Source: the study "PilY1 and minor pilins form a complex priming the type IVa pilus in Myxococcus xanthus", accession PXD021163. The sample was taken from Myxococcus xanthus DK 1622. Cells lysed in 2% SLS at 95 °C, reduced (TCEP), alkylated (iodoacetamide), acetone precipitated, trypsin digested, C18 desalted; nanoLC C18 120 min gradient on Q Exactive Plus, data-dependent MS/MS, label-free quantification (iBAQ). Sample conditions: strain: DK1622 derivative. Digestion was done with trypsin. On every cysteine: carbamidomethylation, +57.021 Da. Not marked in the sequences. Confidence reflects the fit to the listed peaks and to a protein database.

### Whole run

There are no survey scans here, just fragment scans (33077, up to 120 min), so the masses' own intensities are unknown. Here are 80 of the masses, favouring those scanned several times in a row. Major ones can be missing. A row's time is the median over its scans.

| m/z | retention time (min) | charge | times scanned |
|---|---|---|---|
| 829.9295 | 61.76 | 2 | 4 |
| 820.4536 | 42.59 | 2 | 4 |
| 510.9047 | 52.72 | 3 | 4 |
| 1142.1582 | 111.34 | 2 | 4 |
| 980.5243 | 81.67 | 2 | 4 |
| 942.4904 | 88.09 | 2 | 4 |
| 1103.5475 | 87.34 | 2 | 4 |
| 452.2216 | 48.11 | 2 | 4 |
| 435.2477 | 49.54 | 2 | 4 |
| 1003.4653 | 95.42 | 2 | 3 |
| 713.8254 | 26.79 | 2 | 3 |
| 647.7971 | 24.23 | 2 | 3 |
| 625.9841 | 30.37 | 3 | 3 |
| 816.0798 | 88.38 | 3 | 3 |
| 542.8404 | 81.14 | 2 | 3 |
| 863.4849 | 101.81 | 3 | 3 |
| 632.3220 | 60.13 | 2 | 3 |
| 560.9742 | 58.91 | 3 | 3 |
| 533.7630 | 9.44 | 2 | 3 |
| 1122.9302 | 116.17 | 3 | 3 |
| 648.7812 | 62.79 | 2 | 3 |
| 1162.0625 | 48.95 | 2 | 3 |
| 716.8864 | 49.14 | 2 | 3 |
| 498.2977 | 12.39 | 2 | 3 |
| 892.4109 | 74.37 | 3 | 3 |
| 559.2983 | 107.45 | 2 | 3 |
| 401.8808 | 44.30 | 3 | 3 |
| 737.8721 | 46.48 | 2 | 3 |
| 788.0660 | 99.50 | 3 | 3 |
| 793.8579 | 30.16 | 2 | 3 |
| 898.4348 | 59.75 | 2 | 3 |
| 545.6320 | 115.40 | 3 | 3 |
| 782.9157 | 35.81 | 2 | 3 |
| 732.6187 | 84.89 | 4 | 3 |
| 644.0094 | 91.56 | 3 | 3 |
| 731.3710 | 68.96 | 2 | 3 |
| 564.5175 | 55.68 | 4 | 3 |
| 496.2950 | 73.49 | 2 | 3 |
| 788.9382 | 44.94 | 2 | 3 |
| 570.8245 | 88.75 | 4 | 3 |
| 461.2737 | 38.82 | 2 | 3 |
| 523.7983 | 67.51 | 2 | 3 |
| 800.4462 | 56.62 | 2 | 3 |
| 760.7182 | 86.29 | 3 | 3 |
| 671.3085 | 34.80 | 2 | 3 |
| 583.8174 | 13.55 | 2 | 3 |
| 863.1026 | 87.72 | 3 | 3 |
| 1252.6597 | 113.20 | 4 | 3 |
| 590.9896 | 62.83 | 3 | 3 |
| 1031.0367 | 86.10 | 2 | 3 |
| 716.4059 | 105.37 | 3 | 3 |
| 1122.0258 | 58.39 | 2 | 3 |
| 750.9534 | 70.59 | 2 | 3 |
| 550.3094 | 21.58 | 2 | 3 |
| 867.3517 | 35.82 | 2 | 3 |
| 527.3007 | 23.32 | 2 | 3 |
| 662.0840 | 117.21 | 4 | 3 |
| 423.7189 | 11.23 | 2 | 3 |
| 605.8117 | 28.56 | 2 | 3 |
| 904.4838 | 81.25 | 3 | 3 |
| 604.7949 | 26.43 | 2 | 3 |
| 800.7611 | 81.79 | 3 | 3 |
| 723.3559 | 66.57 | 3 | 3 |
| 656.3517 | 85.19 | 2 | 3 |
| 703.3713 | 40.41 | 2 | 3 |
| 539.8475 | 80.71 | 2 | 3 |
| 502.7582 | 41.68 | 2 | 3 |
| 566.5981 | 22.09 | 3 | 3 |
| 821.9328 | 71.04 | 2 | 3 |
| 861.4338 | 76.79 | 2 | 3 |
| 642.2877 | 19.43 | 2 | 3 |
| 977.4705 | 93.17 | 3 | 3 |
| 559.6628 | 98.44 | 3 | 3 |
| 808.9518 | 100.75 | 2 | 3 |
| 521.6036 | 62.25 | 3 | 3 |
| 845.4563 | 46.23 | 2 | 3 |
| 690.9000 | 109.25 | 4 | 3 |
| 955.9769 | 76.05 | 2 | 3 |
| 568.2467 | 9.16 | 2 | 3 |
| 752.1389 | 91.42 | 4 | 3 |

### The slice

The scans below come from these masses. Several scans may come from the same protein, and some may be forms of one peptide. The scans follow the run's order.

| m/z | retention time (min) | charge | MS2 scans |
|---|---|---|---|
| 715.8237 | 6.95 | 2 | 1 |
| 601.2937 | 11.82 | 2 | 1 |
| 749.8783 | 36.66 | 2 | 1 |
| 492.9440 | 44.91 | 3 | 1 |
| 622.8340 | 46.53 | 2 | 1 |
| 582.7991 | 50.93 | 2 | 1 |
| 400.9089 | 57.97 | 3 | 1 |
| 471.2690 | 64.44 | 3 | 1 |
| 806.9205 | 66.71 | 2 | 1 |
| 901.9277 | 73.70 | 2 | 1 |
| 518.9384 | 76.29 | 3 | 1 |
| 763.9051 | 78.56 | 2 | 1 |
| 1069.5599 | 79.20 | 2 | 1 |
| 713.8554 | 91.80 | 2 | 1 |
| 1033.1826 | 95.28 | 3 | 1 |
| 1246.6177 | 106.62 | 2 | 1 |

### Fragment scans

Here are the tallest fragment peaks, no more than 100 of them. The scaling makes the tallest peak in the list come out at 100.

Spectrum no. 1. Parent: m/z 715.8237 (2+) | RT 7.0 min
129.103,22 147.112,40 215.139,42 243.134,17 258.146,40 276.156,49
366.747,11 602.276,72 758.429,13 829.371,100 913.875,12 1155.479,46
Proposed peptide: LEEEGRDPNDEK - 0.90
Protein: Long-chain-fatty-acid CoA ligase (MXAN_1528, Q1DC43)
Marked peaks:
129.10	y1-H2O
147.11	y1
215.14	a2
243.13	b2
258.15	y2-H2O
276.16	y2
602.28	y5
829.37	b7
1155.48	b10

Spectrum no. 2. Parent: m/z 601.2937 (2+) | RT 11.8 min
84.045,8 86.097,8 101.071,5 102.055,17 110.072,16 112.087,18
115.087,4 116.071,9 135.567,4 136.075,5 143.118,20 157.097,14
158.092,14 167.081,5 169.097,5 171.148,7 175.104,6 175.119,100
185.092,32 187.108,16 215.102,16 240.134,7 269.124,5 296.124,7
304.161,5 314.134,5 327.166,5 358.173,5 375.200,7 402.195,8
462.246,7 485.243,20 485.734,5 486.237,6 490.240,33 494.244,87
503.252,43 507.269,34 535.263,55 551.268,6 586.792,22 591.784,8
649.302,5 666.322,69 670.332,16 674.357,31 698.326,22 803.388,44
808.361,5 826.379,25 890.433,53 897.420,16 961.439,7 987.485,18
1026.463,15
Proposed peptide: VDPSEGNTQVR - 0.99
Protein: Uncharacterized protein (MXAN_0266, Q1DFM6)
Marked peaks:
84.05	E-H2O immonium
101.07	Q immonium
102.06	E immonium
112.09	R-NH3 immonium
158.09	y1-NH3
175.12	y1
187.11	a2
215.10	b2
296.12	int. PSE-H2O
314.13	int. PSE
485.24	y9-H2O^2
485.73	y9-NH3^2
486.24	y9-NH3^2 iso1
494.24	y9^2
674.36	y6
890.43	y8
987.49	y9

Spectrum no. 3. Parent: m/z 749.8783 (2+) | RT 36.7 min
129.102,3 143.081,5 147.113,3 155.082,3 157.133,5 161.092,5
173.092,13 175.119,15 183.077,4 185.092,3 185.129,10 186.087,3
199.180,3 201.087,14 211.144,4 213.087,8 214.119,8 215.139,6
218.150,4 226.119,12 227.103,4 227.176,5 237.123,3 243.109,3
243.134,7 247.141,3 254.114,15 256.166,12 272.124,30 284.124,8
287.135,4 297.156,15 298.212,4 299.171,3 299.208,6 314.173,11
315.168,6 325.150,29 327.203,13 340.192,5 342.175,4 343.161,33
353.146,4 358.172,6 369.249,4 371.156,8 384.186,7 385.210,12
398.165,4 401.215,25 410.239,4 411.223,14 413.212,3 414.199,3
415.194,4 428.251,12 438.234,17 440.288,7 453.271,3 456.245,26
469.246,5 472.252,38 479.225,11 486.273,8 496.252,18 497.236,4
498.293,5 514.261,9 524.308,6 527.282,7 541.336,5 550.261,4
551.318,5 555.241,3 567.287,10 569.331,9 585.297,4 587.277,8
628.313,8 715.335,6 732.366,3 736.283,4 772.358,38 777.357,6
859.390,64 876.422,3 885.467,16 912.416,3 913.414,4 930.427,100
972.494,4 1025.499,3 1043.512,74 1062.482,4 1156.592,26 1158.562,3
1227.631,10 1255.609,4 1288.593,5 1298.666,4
Proposed peptide: EAAALLASGQDAPER - 0.99
Protein: Response regulator (MXAN_2671, Q1D8Y3)
Marked peaks:
143.08	int. AA
157.13	int. AL-CO
173.09	a2
175.12	y1
183.08	b2-H2O
185.13	int. AL
186.09	int. GQ
199.18	int. LL-CO
201.09	b2
214.12	int. AAA
227.10	int. PE
227.18	int. LL
254.11	b3-H2O
256.17	int. AAL
272.12	b3
284.12	int. DAP
287.14	y2-NH3
298.21	int. ALL
315.17	a4
325.15	b4-H2O
327.20	int. AAAL
343.16	b4
369.25	int. AALL
384.19	y3-NH3
401.22	y3
428.25	a5
438.23	b5-H2O
456.25	b5
472.25	y4
541.34	a6
551.32	b6-H2O
569.33	b6
587.28	y5
715.34	y6
772.36	y7
859.39	y8
912.42	y9-H2O
930.43	y9
1025.50	y10-H2O
1043.51	y10
1156.59	y11
1227.63	y12
1298.67	y13

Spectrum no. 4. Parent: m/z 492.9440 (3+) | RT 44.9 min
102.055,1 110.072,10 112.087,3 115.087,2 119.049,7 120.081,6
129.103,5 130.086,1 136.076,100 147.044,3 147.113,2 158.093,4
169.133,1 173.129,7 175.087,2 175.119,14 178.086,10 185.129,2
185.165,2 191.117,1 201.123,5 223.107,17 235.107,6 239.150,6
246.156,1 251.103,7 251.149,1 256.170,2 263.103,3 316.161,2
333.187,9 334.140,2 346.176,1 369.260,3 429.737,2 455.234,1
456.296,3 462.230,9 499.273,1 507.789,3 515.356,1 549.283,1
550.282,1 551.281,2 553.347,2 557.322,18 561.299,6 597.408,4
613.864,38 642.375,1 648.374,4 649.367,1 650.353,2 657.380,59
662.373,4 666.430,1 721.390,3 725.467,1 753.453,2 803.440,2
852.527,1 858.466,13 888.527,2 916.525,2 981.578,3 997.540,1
Proposed peptide: YSIVRPSIVESAR - 0.99
Protein: Long-chain-fatty-acid CoA ligase (MXAN_1528, Q1DC43)
Marked peaks:
102.06	E immonium
112.09	R-NH3 immonium
136.08	Y immonium
158.09	y1-NH3
173.13	int. SI-CO
175.12	y1
201.12	int. SI
223.11	a2
246.16	y2
251.10	b2
316.16	y3-NH3
333.19	y3
346.18	b3-H2O
369.26	int. IVR
429.74	y8^2
456.30	int. SIVR
462.23	y4
499.27	y9-NH3^2
507.79	y9^2
557.32	y10^2
561.30	y5
613.86	y11^2
648.37	y12-H2O^2
657.38	y12^2
803.44	b7
858.47	y8
888.53	a8
916.53	b8
997.54	y9-NH3

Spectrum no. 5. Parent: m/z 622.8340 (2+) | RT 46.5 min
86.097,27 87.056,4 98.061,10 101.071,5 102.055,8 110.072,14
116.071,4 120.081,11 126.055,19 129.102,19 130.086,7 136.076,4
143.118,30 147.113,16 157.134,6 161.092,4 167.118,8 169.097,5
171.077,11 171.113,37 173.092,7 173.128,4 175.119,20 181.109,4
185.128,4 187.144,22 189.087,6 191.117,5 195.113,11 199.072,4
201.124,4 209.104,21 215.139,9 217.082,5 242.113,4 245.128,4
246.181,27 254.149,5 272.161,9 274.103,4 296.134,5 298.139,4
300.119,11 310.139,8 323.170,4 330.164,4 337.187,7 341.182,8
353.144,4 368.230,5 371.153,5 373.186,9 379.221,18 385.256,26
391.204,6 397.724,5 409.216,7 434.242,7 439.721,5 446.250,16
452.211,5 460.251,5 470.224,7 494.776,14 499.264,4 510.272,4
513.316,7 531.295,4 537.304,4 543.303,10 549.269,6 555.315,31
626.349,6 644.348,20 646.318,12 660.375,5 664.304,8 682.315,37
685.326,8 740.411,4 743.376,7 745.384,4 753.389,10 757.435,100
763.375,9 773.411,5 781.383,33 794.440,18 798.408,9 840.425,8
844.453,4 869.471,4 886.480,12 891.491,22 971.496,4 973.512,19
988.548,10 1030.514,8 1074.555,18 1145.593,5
Proposed peptide: VATSEPFQPLR - 0.99
Protein: Long-chain-fatty-acid CoA ligase (MXAN_1528, Q1DC43)
Marked peaks:
86.10	L/I immonium
101.07	Q immonium
102.06	E immonium
120.08	F immonium
143.12	a2
171.11	b2
175.12	y1
254.15	b3-H2O
272.16	b3
341.18	b4-H2O
368.23	y3-NH3
373.19	int. PFQ
379.22	y6^2
385.26	y3
470.22	b5-H2O
513.32	y4
660.38	y5
740.41	y6-NH3
757.44	y6
886.48	y7
973.51	y8
1074.56	y9
1145.59	y10

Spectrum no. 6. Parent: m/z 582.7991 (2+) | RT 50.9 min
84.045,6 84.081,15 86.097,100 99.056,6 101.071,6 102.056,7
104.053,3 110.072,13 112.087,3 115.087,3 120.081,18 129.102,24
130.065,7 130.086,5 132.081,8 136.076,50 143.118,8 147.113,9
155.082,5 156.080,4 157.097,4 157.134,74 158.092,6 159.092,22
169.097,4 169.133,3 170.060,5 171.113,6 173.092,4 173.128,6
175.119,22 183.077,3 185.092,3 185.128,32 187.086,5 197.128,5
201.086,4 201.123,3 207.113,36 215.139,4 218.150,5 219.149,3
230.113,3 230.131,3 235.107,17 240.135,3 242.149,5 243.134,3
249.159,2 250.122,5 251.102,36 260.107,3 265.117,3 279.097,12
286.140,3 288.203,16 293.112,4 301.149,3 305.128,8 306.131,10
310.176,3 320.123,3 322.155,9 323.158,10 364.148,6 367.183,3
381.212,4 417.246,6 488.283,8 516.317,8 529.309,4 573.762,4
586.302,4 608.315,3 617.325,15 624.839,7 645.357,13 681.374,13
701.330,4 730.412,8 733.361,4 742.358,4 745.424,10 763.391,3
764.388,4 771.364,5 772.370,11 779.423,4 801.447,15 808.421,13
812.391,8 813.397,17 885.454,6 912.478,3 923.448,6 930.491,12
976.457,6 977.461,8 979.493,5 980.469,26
Proposed peptide: AYEALEAELR - 0.99
Protein: Response regulator (MXAN_2671, Q1D8Y3)
Marked peaks:
84.05	E-H2O immonium
86.10	L/I immonium
102.06	E immonium
112.09	R-NH3 immonium
136.08	Y immonium
158.09	y1-NH3
175.12	y1
207.11	a2
235.11	b2
288.20	y2
364.15	b3
417.25	y3
488.28	y4
617.33	y5
730.41	y6
801.45	y7
912.48	y8-H2O
930.49	y8

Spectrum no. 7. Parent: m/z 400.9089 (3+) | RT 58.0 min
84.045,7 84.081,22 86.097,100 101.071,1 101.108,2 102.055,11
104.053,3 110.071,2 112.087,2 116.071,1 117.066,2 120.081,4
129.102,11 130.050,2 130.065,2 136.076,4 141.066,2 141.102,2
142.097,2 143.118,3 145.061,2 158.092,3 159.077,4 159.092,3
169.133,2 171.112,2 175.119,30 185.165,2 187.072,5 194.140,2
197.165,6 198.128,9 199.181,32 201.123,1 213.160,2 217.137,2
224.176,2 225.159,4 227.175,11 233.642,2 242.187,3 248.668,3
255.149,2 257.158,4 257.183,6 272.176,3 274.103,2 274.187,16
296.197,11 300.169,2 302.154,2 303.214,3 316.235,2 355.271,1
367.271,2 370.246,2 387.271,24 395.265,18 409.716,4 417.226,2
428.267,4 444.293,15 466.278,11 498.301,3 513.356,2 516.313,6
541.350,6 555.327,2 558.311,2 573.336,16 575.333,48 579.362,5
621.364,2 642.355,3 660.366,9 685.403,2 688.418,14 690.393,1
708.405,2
Proposed peptide: KLWLSGELVR - 0.99
Protein: Long-chain-fatty-acid CoA ligase (MXAN_1528, Q1DC43)
Marked peaks:
84.05	E-H2O immonium
84.08	K-NH3 immonium
86.10	L/I immonium
101.11	a1
102.06	E immonium
112.09	R-NH3 immonium
117.07	int. SG-CO
145.06	int. SG
158.09	y1-NH3
159.08	int. GE-CO
159.09	W immonium
175.12	y1
185.17	int. LV-CO
187.07	int. GE
194.14	y3^2
201.12	int. LS
213.16	int. LV
224.18	b2-H2O
225.16	b2-NH3
242.19	b2
257.16	y2-NH3
272.18	int. LW-CO
274.10	int. SGE
274.19	y2
300.17	int. LW
370.25	y3-NH3
387.27	y3
428.27	b3
498.30	y4-H2O
513.36	a4
516.31	y4
541.35	b4
555.33	y5-H2O
573.34	y5
642.36	y6-H2O
660.37	y6
685.40	b6

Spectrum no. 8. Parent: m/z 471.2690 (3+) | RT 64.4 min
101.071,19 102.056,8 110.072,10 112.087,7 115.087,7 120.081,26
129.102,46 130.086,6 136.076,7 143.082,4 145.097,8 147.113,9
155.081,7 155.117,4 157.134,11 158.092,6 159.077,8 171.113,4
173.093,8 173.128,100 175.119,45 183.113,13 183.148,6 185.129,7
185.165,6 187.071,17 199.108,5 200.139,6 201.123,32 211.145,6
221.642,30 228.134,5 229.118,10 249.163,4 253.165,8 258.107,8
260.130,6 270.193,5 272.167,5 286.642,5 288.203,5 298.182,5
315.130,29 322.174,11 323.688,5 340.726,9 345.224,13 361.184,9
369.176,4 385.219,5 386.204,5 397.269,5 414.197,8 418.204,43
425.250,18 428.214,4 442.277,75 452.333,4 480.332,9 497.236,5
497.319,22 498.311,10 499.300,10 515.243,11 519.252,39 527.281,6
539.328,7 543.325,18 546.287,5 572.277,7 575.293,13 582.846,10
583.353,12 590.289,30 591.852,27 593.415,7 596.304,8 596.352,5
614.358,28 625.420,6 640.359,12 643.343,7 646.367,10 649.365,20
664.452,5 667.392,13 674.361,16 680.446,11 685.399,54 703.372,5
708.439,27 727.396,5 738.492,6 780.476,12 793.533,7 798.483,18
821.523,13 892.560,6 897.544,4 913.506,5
Proposed peptide: SLGEQVLAATPGLR - 0.99
Protein: Long-chain-fatty-acid CoA ligase (MXAN_1528, Q1DC43)
Marked peaks:
101.07	Q immonium
102.06	E immonium
112.09	R-NH3 immonium
158.09	y1-NH3
173.13	a2
175.12	y1
183.11	b2-H2O
201.12	b2
221.64	y4^2
270.19	y2-H2O
272.17	y5^2
288.20	y2
315.13	int. GEQ
345.22	y3
369.18	b4-H2O
414.20	int. GEQV
425.25	y4-NH3
428.21	int. LGEQ
442.28	y4
497.24	b5-H2O
515.24	b5
543.33	y5
596.30	b6-H2O
596.35	y6-H2O
614.36	y6
667.39	y7-H2O
685.40	y7
727.40	b7
780.48	y8-H2O
798.48	y8
897.54	y9

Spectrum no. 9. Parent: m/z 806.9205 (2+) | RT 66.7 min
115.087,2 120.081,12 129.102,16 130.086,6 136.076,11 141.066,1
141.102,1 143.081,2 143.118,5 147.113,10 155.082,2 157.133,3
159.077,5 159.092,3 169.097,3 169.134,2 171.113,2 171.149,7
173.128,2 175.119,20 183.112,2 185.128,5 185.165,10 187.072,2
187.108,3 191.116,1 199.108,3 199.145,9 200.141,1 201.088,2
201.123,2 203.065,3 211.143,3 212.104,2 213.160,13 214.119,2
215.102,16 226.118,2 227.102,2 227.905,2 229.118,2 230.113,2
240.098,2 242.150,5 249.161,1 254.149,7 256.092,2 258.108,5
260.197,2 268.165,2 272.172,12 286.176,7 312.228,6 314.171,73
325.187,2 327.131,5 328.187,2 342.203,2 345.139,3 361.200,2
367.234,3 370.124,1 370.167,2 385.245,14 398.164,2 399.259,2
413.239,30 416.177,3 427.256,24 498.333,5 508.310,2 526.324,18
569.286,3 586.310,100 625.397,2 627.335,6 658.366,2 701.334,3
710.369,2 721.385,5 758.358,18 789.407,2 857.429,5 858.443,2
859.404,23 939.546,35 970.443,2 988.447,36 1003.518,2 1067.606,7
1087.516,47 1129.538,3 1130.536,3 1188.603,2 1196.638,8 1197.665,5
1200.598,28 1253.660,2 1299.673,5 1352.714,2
Proposed peptide: VDVVIVETGDPQWR - 0.99
Protein: Response regulator (MXAN_2671, Q1D8Y3)
Marked peaks:
141.07	int. TG-H2O
159.08	int. TG
159.09	W immonium
171.15	int. VV-CO
175.12	y1
185.17	int. VI-CO
187.11	a2
199.15	int. VV
201.12	int. VE-CO
213.16	int. VI
215.10	b2
226.12	int. PQ
229.12	int. VE
286.18	a3
312.23	int. VVI
314.17	b3
342.20	int. IVE
361.20	y2
385.25	a4
398.16	int. GDPQ
413.24	b4
427.26	int. DVVI
508.31	b5-H2O
526.32	b5
569.29	y4-NH3
586.31	y4
625.40	b6
701.33	y5
758.36	y6
859.40	y7
970.44	y8-H2O
988.45	y8
1087.52	y9
1200.60	y10
1299.67	y11

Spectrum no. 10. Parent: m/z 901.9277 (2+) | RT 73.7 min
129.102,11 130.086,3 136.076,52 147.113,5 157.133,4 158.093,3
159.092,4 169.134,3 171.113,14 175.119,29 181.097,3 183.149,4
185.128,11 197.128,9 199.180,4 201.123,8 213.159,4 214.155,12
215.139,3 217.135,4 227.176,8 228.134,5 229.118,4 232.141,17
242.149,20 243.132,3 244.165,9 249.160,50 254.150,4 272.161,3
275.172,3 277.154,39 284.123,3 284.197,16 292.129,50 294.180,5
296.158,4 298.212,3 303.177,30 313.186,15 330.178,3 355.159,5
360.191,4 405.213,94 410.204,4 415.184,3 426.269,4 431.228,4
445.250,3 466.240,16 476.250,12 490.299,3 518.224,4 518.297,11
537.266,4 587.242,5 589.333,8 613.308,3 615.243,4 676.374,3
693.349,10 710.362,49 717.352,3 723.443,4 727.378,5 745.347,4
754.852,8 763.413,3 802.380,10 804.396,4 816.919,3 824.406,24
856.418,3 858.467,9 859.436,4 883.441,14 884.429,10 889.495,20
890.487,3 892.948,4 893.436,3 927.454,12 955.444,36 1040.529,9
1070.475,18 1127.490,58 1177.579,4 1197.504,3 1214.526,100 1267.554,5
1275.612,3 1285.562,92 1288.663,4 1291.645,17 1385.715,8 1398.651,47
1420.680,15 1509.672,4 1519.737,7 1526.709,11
Proposed peptide: IYQLASGDMNPFYAGR - 0.99
Protein: Long-chain-fatty-acid CoA ligase (MXAN_1528, Q1DC43)
Marked peaks:
136.08	Y immonium
157.13	int. LA-CO
158.09	y1-NH3
175.12	y1
185.13	int. LA
214.16	int. QL-CO
232.14	y2
242.15	int. QL
249.16	a2
254.15	int. LAS-H2O
272.16	int. LAS
277.15	b2
292.13	int. YQ
303.18	y3
313.19	int. QLA
405.21	b3
466.24	y4
476.25	int. YQLA
490.30	a4
518.30	b4
589.33	b5
613.31	y5
676.37	b6
710.36	y6
754.85	y14-H2O^2
824.41	y7
955.44	y8
1070.48	y9
1127.49	y10
1197.50	y11-NH3
1214.53	y11
1267.55	y12-H2O
1285.56	y12
1398.65	y13
1509.67	y14-NH3
1526.71	y14
Another precursor seems to contribute: VALVEGGHIAEFYLER/2 at m/z 901.98, with b2 171.11, b3 284.20, y5 727.38, b8 763.41, y6 856.42, y7 927.45, y11 1291.65, y12 1420.68

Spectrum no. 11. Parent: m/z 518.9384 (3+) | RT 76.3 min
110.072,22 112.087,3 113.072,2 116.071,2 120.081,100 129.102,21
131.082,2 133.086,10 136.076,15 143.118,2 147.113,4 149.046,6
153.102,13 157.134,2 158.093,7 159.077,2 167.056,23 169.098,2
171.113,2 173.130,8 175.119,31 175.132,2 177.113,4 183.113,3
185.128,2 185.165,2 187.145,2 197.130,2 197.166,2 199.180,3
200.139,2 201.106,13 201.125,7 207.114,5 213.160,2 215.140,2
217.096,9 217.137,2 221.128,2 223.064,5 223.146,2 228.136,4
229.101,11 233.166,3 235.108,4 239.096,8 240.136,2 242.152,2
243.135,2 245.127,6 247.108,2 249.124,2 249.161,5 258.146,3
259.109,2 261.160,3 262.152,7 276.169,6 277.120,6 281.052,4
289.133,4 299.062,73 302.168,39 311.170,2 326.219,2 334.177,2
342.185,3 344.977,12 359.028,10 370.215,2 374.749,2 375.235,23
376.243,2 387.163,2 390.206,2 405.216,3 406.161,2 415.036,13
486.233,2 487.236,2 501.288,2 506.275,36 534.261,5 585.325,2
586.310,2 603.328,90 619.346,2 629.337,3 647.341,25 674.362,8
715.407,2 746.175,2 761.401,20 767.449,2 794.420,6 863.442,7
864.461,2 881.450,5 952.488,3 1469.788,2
Proposed peptide: KEFELFSAPMLSR - 0.99
Protein: Long-chain-fatty-acid CoA ligase (MXAN_1528, Q1DC43)
Marked peaks:
112.09	R-NH3 immonium
120.08	F immonium
131.08	int. SA-CO
158.09	y1-NH3
159.08	int. SA
169.10	int. AP
173.13	int. LS-CO
175.12	y1
183.11	int. LS-H2O
201.11	int. PM-CO
201.13	int. LS
207.11	int. FS-CO
215.14	int. EL-CO
217.10	int. FS-H2O
229.10	int. PM
233.17	int. LF-CO
235.11	int. FS
240.14	b2-H2O
243.14	int. EL
245.13	y2-NH3
249.12	int. EF-CO
258.15	b2
259.11	int. EF-H2O
261.16	int. LF
262.15	y2
277.12	int. EF
302.17	y5^2
342.19	int. PML
375.24	y3
390.21	int. FEL
405.22	b3
406.16	int. EFE
506.28	y4
534.26	b4
585.33	y5-H2O
586.31	y5-NH3
603.33	y5
619.35	a5
629.34	b5-H2O
647.34	b5
674.36	y6
761.40	y7
794.42	b6
863.44	b7-H2O
881.45	b7
952.49	b8

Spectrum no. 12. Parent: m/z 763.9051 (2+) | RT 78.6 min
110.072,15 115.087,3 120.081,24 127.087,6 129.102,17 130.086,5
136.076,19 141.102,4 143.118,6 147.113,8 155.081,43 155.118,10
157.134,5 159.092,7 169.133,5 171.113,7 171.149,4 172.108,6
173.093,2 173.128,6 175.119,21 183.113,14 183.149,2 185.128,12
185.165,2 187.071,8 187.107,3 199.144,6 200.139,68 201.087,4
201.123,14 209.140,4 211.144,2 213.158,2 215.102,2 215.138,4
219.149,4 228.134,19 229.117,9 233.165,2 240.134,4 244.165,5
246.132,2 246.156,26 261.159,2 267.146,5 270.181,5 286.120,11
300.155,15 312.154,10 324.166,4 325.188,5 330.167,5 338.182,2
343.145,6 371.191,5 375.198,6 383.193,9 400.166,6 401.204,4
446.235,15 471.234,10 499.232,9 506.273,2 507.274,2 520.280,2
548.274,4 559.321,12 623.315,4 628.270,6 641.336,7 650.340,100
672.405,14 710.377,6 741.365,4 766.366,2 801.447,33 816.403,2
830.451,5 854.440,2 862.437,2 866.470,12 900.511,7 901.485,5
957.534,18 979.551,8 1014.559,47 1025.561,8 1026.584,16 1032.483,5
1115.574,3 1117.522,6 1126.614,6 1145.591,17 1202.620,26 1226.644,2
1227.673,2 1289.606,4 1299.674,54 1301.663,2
Proposed peptide: NLPGMGGVELIAEAR - 0.99
Protein: Response regulator (MXAN_2671, Q1D8Y3)
Marked peaks:
127.09	int. PG-CO
155.08	int. PG
157.13	int. IA-CO
173.09	int. AE-CO
175.12	y1
183.15	int. LP-CO
185.13	int. IA
200.14	a2
201.09	int. AE
201.12	int. VE-CO
211.14	int. LP
228.13	b2
229.12	int. VE
246.16	y2
286.12	int. PGM
325.19	b3
343.15	int. PGMG
375.20	y3
400.17	int. PGMGG
446.24	y4
499.23	int. PGMGGV
559.32	y5
641.34	y13-H2O^2
650.34	y13^2
672.41	y6
801.45	y7
900.51	y8
957.53	y9
1014.56	y10
1145.59	y11
1202.62	y12
1299.67	y13

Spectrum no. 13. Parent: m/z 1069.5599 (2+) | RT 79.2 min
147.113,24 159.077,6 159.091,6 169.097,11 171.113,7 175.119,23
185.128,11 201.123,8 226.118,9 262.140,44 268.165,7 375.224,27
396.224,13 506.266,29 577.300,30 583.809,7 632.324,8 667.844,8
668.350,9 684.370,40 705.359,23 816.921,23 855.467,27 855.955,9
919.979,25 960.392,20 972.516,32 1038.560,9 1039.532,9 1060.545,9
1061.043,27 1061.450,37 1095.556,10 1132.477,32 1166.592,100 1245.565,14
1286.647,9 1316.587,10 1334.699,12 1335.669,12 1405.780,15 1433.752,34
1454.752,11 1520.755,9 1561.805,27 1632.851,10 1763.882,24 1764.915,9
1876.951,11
Proposed peptide: AIDEVRPAWGAPAVQAMLDK - 0.99
Protein: Long-chain-fatty-acid CoA ligase (MXAN_1528, Q1DC43)
Marked peaks:
147.11	y1
159.09	W immonium
169.10	int. PA
171.11	int. AV
185.13	b2
226.12	int. GAP
262.14	y2
268.17	int. PAV
375.22	y3
396.22	int. PAVQ
506.27	y4
577.30	y5
583.81	b11^2
632.32	b12^2
667.84	b13^2
668.35	b13^2 iso1
684.37	b6
705.36	y6
816.92	b16^2
855.47	y16^2
919.98	y17^2
972.52	y9
1060.55	p-H2O^2
1061.04	p-NH3^2
1095.56	b10
1166.59	b11
1286.65	y12
1334.70	b13
1433.75	b14
1454.75	y14
1561.81	b15
1632.85	b16
1763.88	b17
1876.95	b18

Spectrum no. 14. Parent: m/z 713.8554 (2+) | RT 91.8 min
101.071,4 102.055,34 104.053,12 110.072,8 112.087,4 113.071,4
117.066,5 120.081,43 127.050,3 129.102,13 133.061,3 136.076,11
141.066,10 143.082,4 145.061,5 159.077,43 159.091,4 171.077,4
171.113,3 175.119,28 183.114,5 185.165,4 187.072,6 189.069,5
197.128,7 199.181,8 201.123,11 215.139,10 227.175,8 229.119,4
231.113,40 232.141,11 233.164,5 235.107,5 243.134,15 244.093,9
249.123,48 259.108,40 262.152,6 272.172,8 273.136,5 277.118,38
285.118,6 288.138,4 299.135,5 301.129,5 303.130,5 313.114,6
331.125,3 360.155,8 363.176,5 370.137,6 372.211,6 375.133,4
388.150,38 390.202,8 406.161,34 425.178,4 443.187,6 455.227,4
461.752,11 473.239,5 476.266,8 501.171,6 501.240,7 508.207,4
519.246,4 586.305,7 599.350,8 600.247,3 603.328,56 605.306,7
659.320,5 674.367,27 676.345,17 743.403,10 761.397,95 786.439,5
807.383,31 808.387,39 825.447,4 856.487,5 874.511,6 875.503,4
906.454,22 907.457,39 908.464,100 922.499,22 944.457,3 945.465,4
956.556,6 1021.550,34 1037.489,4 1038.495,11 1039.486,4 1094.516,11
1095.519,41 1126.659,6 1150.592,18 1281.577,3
Against scan 11, the neutral mass is about 128.10 Da lighter. Shared peaks include scan 11's y1, y2, y5, y6 and y7. Shifted by that mass: that scan's b3 to 277.12 (b2 here), b4 to 406.16 (b3 here), b5 to 519.25 (b4 here).
Proposed peptide: EFELFSAPMLSR - 0.99
Protein: Long-chain-fatty-acid CoA ligase (MXAN_1528, Q1DC43)
Marked peaks:
102.06	a1
104.05	M immonium
112.09	R-NH3 immonium
120.08	F immonium
141.07	int. SA-H2O
159.08	int. SA
175.12	y1
183.11	int. LS-H2O
201.12	int. LS
215.14	int. EL-CO
235.11	int. FS
243.13	int. EL
249.12	a2
259.11	b2-H2O
262.15	y2
277.12	b2
388.15	b3-H2O
390.20	int. FEL
406.16	b3
519.25	b4
586.31	y5-NH3
603.33	y5
674.37	y6
761.40	y7
908.46	y8
1021.55	y9
1150.59	y10
Another precursor seems to contribute: GSDAGMVMAELMGR/2 at m/z 712.82, with b2 145.06, y2 232.14, b4 331.13, y4 476.27, y5 605.31, y6 676.35, y7 807.38, y8 906.45, y9 1037.49, y10 1094.52

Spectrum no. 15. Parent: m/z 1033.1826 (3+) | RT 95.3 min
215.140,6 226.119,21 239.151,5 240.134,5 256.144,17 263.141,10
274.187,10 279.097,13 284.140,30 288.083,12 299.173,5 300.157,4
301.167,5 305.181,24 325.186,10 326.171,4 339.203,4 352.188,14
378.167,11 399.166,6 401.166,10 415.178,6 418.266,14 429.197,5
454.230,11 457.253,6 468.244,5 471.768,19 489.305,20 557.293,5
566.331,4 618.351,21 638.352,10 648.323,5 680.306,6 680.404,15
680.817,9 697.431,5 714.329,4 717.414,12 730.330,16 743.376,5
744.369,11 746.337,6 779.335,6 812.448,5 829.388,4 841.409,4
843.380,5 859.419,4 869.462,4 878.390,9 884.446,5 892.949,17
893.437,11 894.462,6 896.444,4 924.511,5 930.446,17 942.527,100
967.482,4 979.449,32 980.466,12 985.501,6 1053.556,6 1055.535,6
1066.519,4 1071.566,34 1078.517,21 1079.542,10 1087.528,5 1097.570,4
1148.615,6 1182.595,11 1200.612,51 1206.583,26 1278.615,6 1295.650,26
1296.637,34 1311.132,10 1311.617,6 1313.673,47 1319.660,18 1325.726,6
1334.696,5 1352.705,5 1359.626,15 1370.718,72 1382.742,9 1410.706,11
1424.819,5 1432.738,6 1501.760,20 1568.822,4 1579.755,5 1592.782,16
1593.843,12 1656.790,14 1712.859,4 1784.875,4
Proposed peptide: QKVEVLDGDITDPWMGLEEPQVEALTGK - 0.99
Protein: Long-chain-fatty-acid CoA ligase (MXAN_1528, Q1DC43)
Marked peaks:
215.14	int. IT
226.12	int. PQ
239.15	b2-H2O
240.13	b2-NH3
256.14	int. PW-CO
284.14	int. PW
288.08	int. DGD
300.16	int. GLE
301.17	y6-NH3^2
305.18	y3
325.19	int. PQV
339.20	b3-NH3
399.17	int. DPW
401.17	int. LDGD
415.18	int. PWM
418.27	y4
429.20	int. GLEE
454.23	int. EPQV
468.24	b4-NH3
471.77	y9^2
489.31	y5
566.33	b5-H2O
618.35	y6
638.35	int. PQVEAL
648.32	b12-H2O^2
680.40	b6-NH3
697.43	b6
714.33	int. PWMGLE
717.41	y7
812.45	b7
869.46	b8
884.45	y16-NH3^2
892.95	y16^2
924.51	y9-H2O
942.53	y9
967.48	b9-NH3
1053.56	y10-H2O
1071.57	y10
1078.52	b19^2
1097.57	b10
1182.60	y11-H2O
1200.61	y11
1295.65	b12-H2O
1296.64	b12-NH3
1313.67	b12
1352.71	y13-H2O
1370.72	y13
1410.71	b13
1501.76	y14
1579.76	b14-NH3
1784.88	b16

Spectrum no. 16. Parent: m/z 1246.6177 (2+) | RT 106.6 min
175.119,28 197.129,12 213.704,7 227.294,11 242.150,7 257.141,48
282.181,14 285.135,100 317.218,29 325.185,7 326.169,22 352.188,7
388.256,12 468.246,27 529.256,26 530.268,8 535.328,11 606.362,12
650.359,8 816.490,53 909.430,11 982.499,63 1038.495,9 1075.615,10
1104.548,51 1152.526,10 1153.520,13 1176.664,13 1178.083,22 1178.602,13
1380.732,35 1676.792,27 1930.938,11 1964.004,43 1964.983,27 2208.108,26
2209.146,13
Proposed peptide: HFPFPGWNEGFTTSAPLAFAGIK - 0.90
Protein: Long-chain-fatty-acid CoA ligase (MXAN_1528, Q1DC43)
Marked peaks:
242.15	int. AGI
257.14	a2
282.18	int. APL
285.14	b2
317.22	y3
388.26	y4
529.26	b4
535.33	y5
606.36	y6
816.49	y8
982.50	y19^2
1075.62	y11
1104.55	y21^2
1176.66	y12
1178.08	y22^2
1964.00	y19
2208.11	y21

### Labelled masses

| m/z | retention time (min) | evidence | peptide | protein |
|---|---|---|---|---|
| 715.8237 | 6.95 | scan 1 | LEEEGRDPNDEK | Long-chain-fatty-acid CoA ligase (Q1DC43) |
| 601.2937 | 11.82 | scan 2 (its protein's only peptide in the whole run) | VDPSEGNTQVR | Uncharacterized protein (Q1DFM6) (rests on one peptide) |
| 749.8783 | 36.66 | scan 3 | EAAALLASGQDAPER | Response regulator (Q1D8Y3) |
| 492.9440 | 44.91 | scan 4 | YSIVRPSIVESAR | Long-chain-fatty-acid CoA ligase (Q1DC43) |
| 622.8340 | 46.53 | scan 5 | VATSEPFQPLR | Long-chain-fatty-acid CoA ligase (Q1DC43) |
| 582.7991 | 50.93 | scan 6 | AYEALEAELR | Response regulator (Q1D8Y3) |
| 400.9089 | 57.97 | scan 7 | KLWLSGELVR | Long-chain-fatty-acid CoA ligase (Q1DC43) |
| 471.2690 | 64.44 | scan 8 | SLGEQVLAATPGLR | Long-chain-fatty-acid CoA ligase (Q1DC43) |
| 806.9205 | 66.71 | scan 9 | VDVVIVETGDPQWR | Response regulator (Q1D8Y3) |
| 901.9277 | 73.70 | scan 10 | IYQLASGDMNPFYAGR | Long-chain-fatty-acid CoA ligase (Q1DC43) |
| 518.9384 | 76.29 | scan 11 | KEFELFSAPMLSR | Long-chain-fatty-acid CoA ligase (Q1DC43) |
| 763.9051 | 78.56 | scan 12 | NLPGMGGVELIAEAR | Response regulator (Q1D8Y3) |
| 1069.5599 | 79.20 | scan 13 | AIDEVRPAWGAPAVQAMLDK | Long-chain-fatty-acid CoA ligase (Q1DC43) |
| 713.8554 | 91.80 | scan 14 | EFELFSAPMLSR | Long-chain-fatty-acid CoA ligase (Q1DC43) |
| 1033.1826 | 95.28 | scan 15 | QKVEVLDGDITDPWMGLEEPQVEALTGK | Long-chain-fatty-acid CoA ligase (Q1DC43) |
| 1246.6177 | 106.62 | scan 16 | HFPFPGWNEGFTTSAPLAFAGIK | Long-chain-fatty-acid CoA ligase (Q1DC43) |

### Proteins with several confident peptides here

- Scans 1, 4, 5, 7, 8, 10, 11, 13, 14, 15 and 16: 11 peptides of Long-chain-fatty-acid CoA ligase (MXAN_1528, Q1DC43). These scans cover residues 66-76, 90-117, 233-244, 255-264, 284-333, 373-388, 426-438 and 446-465 of its 1470 residues.
- Scans 3, 6, 9 and 12: 4 peptides of Response regulator (MXAN_2671, Q1D8Y3). These scans cover residues 79-93, 162-186 and 232-245 of its 329 residues.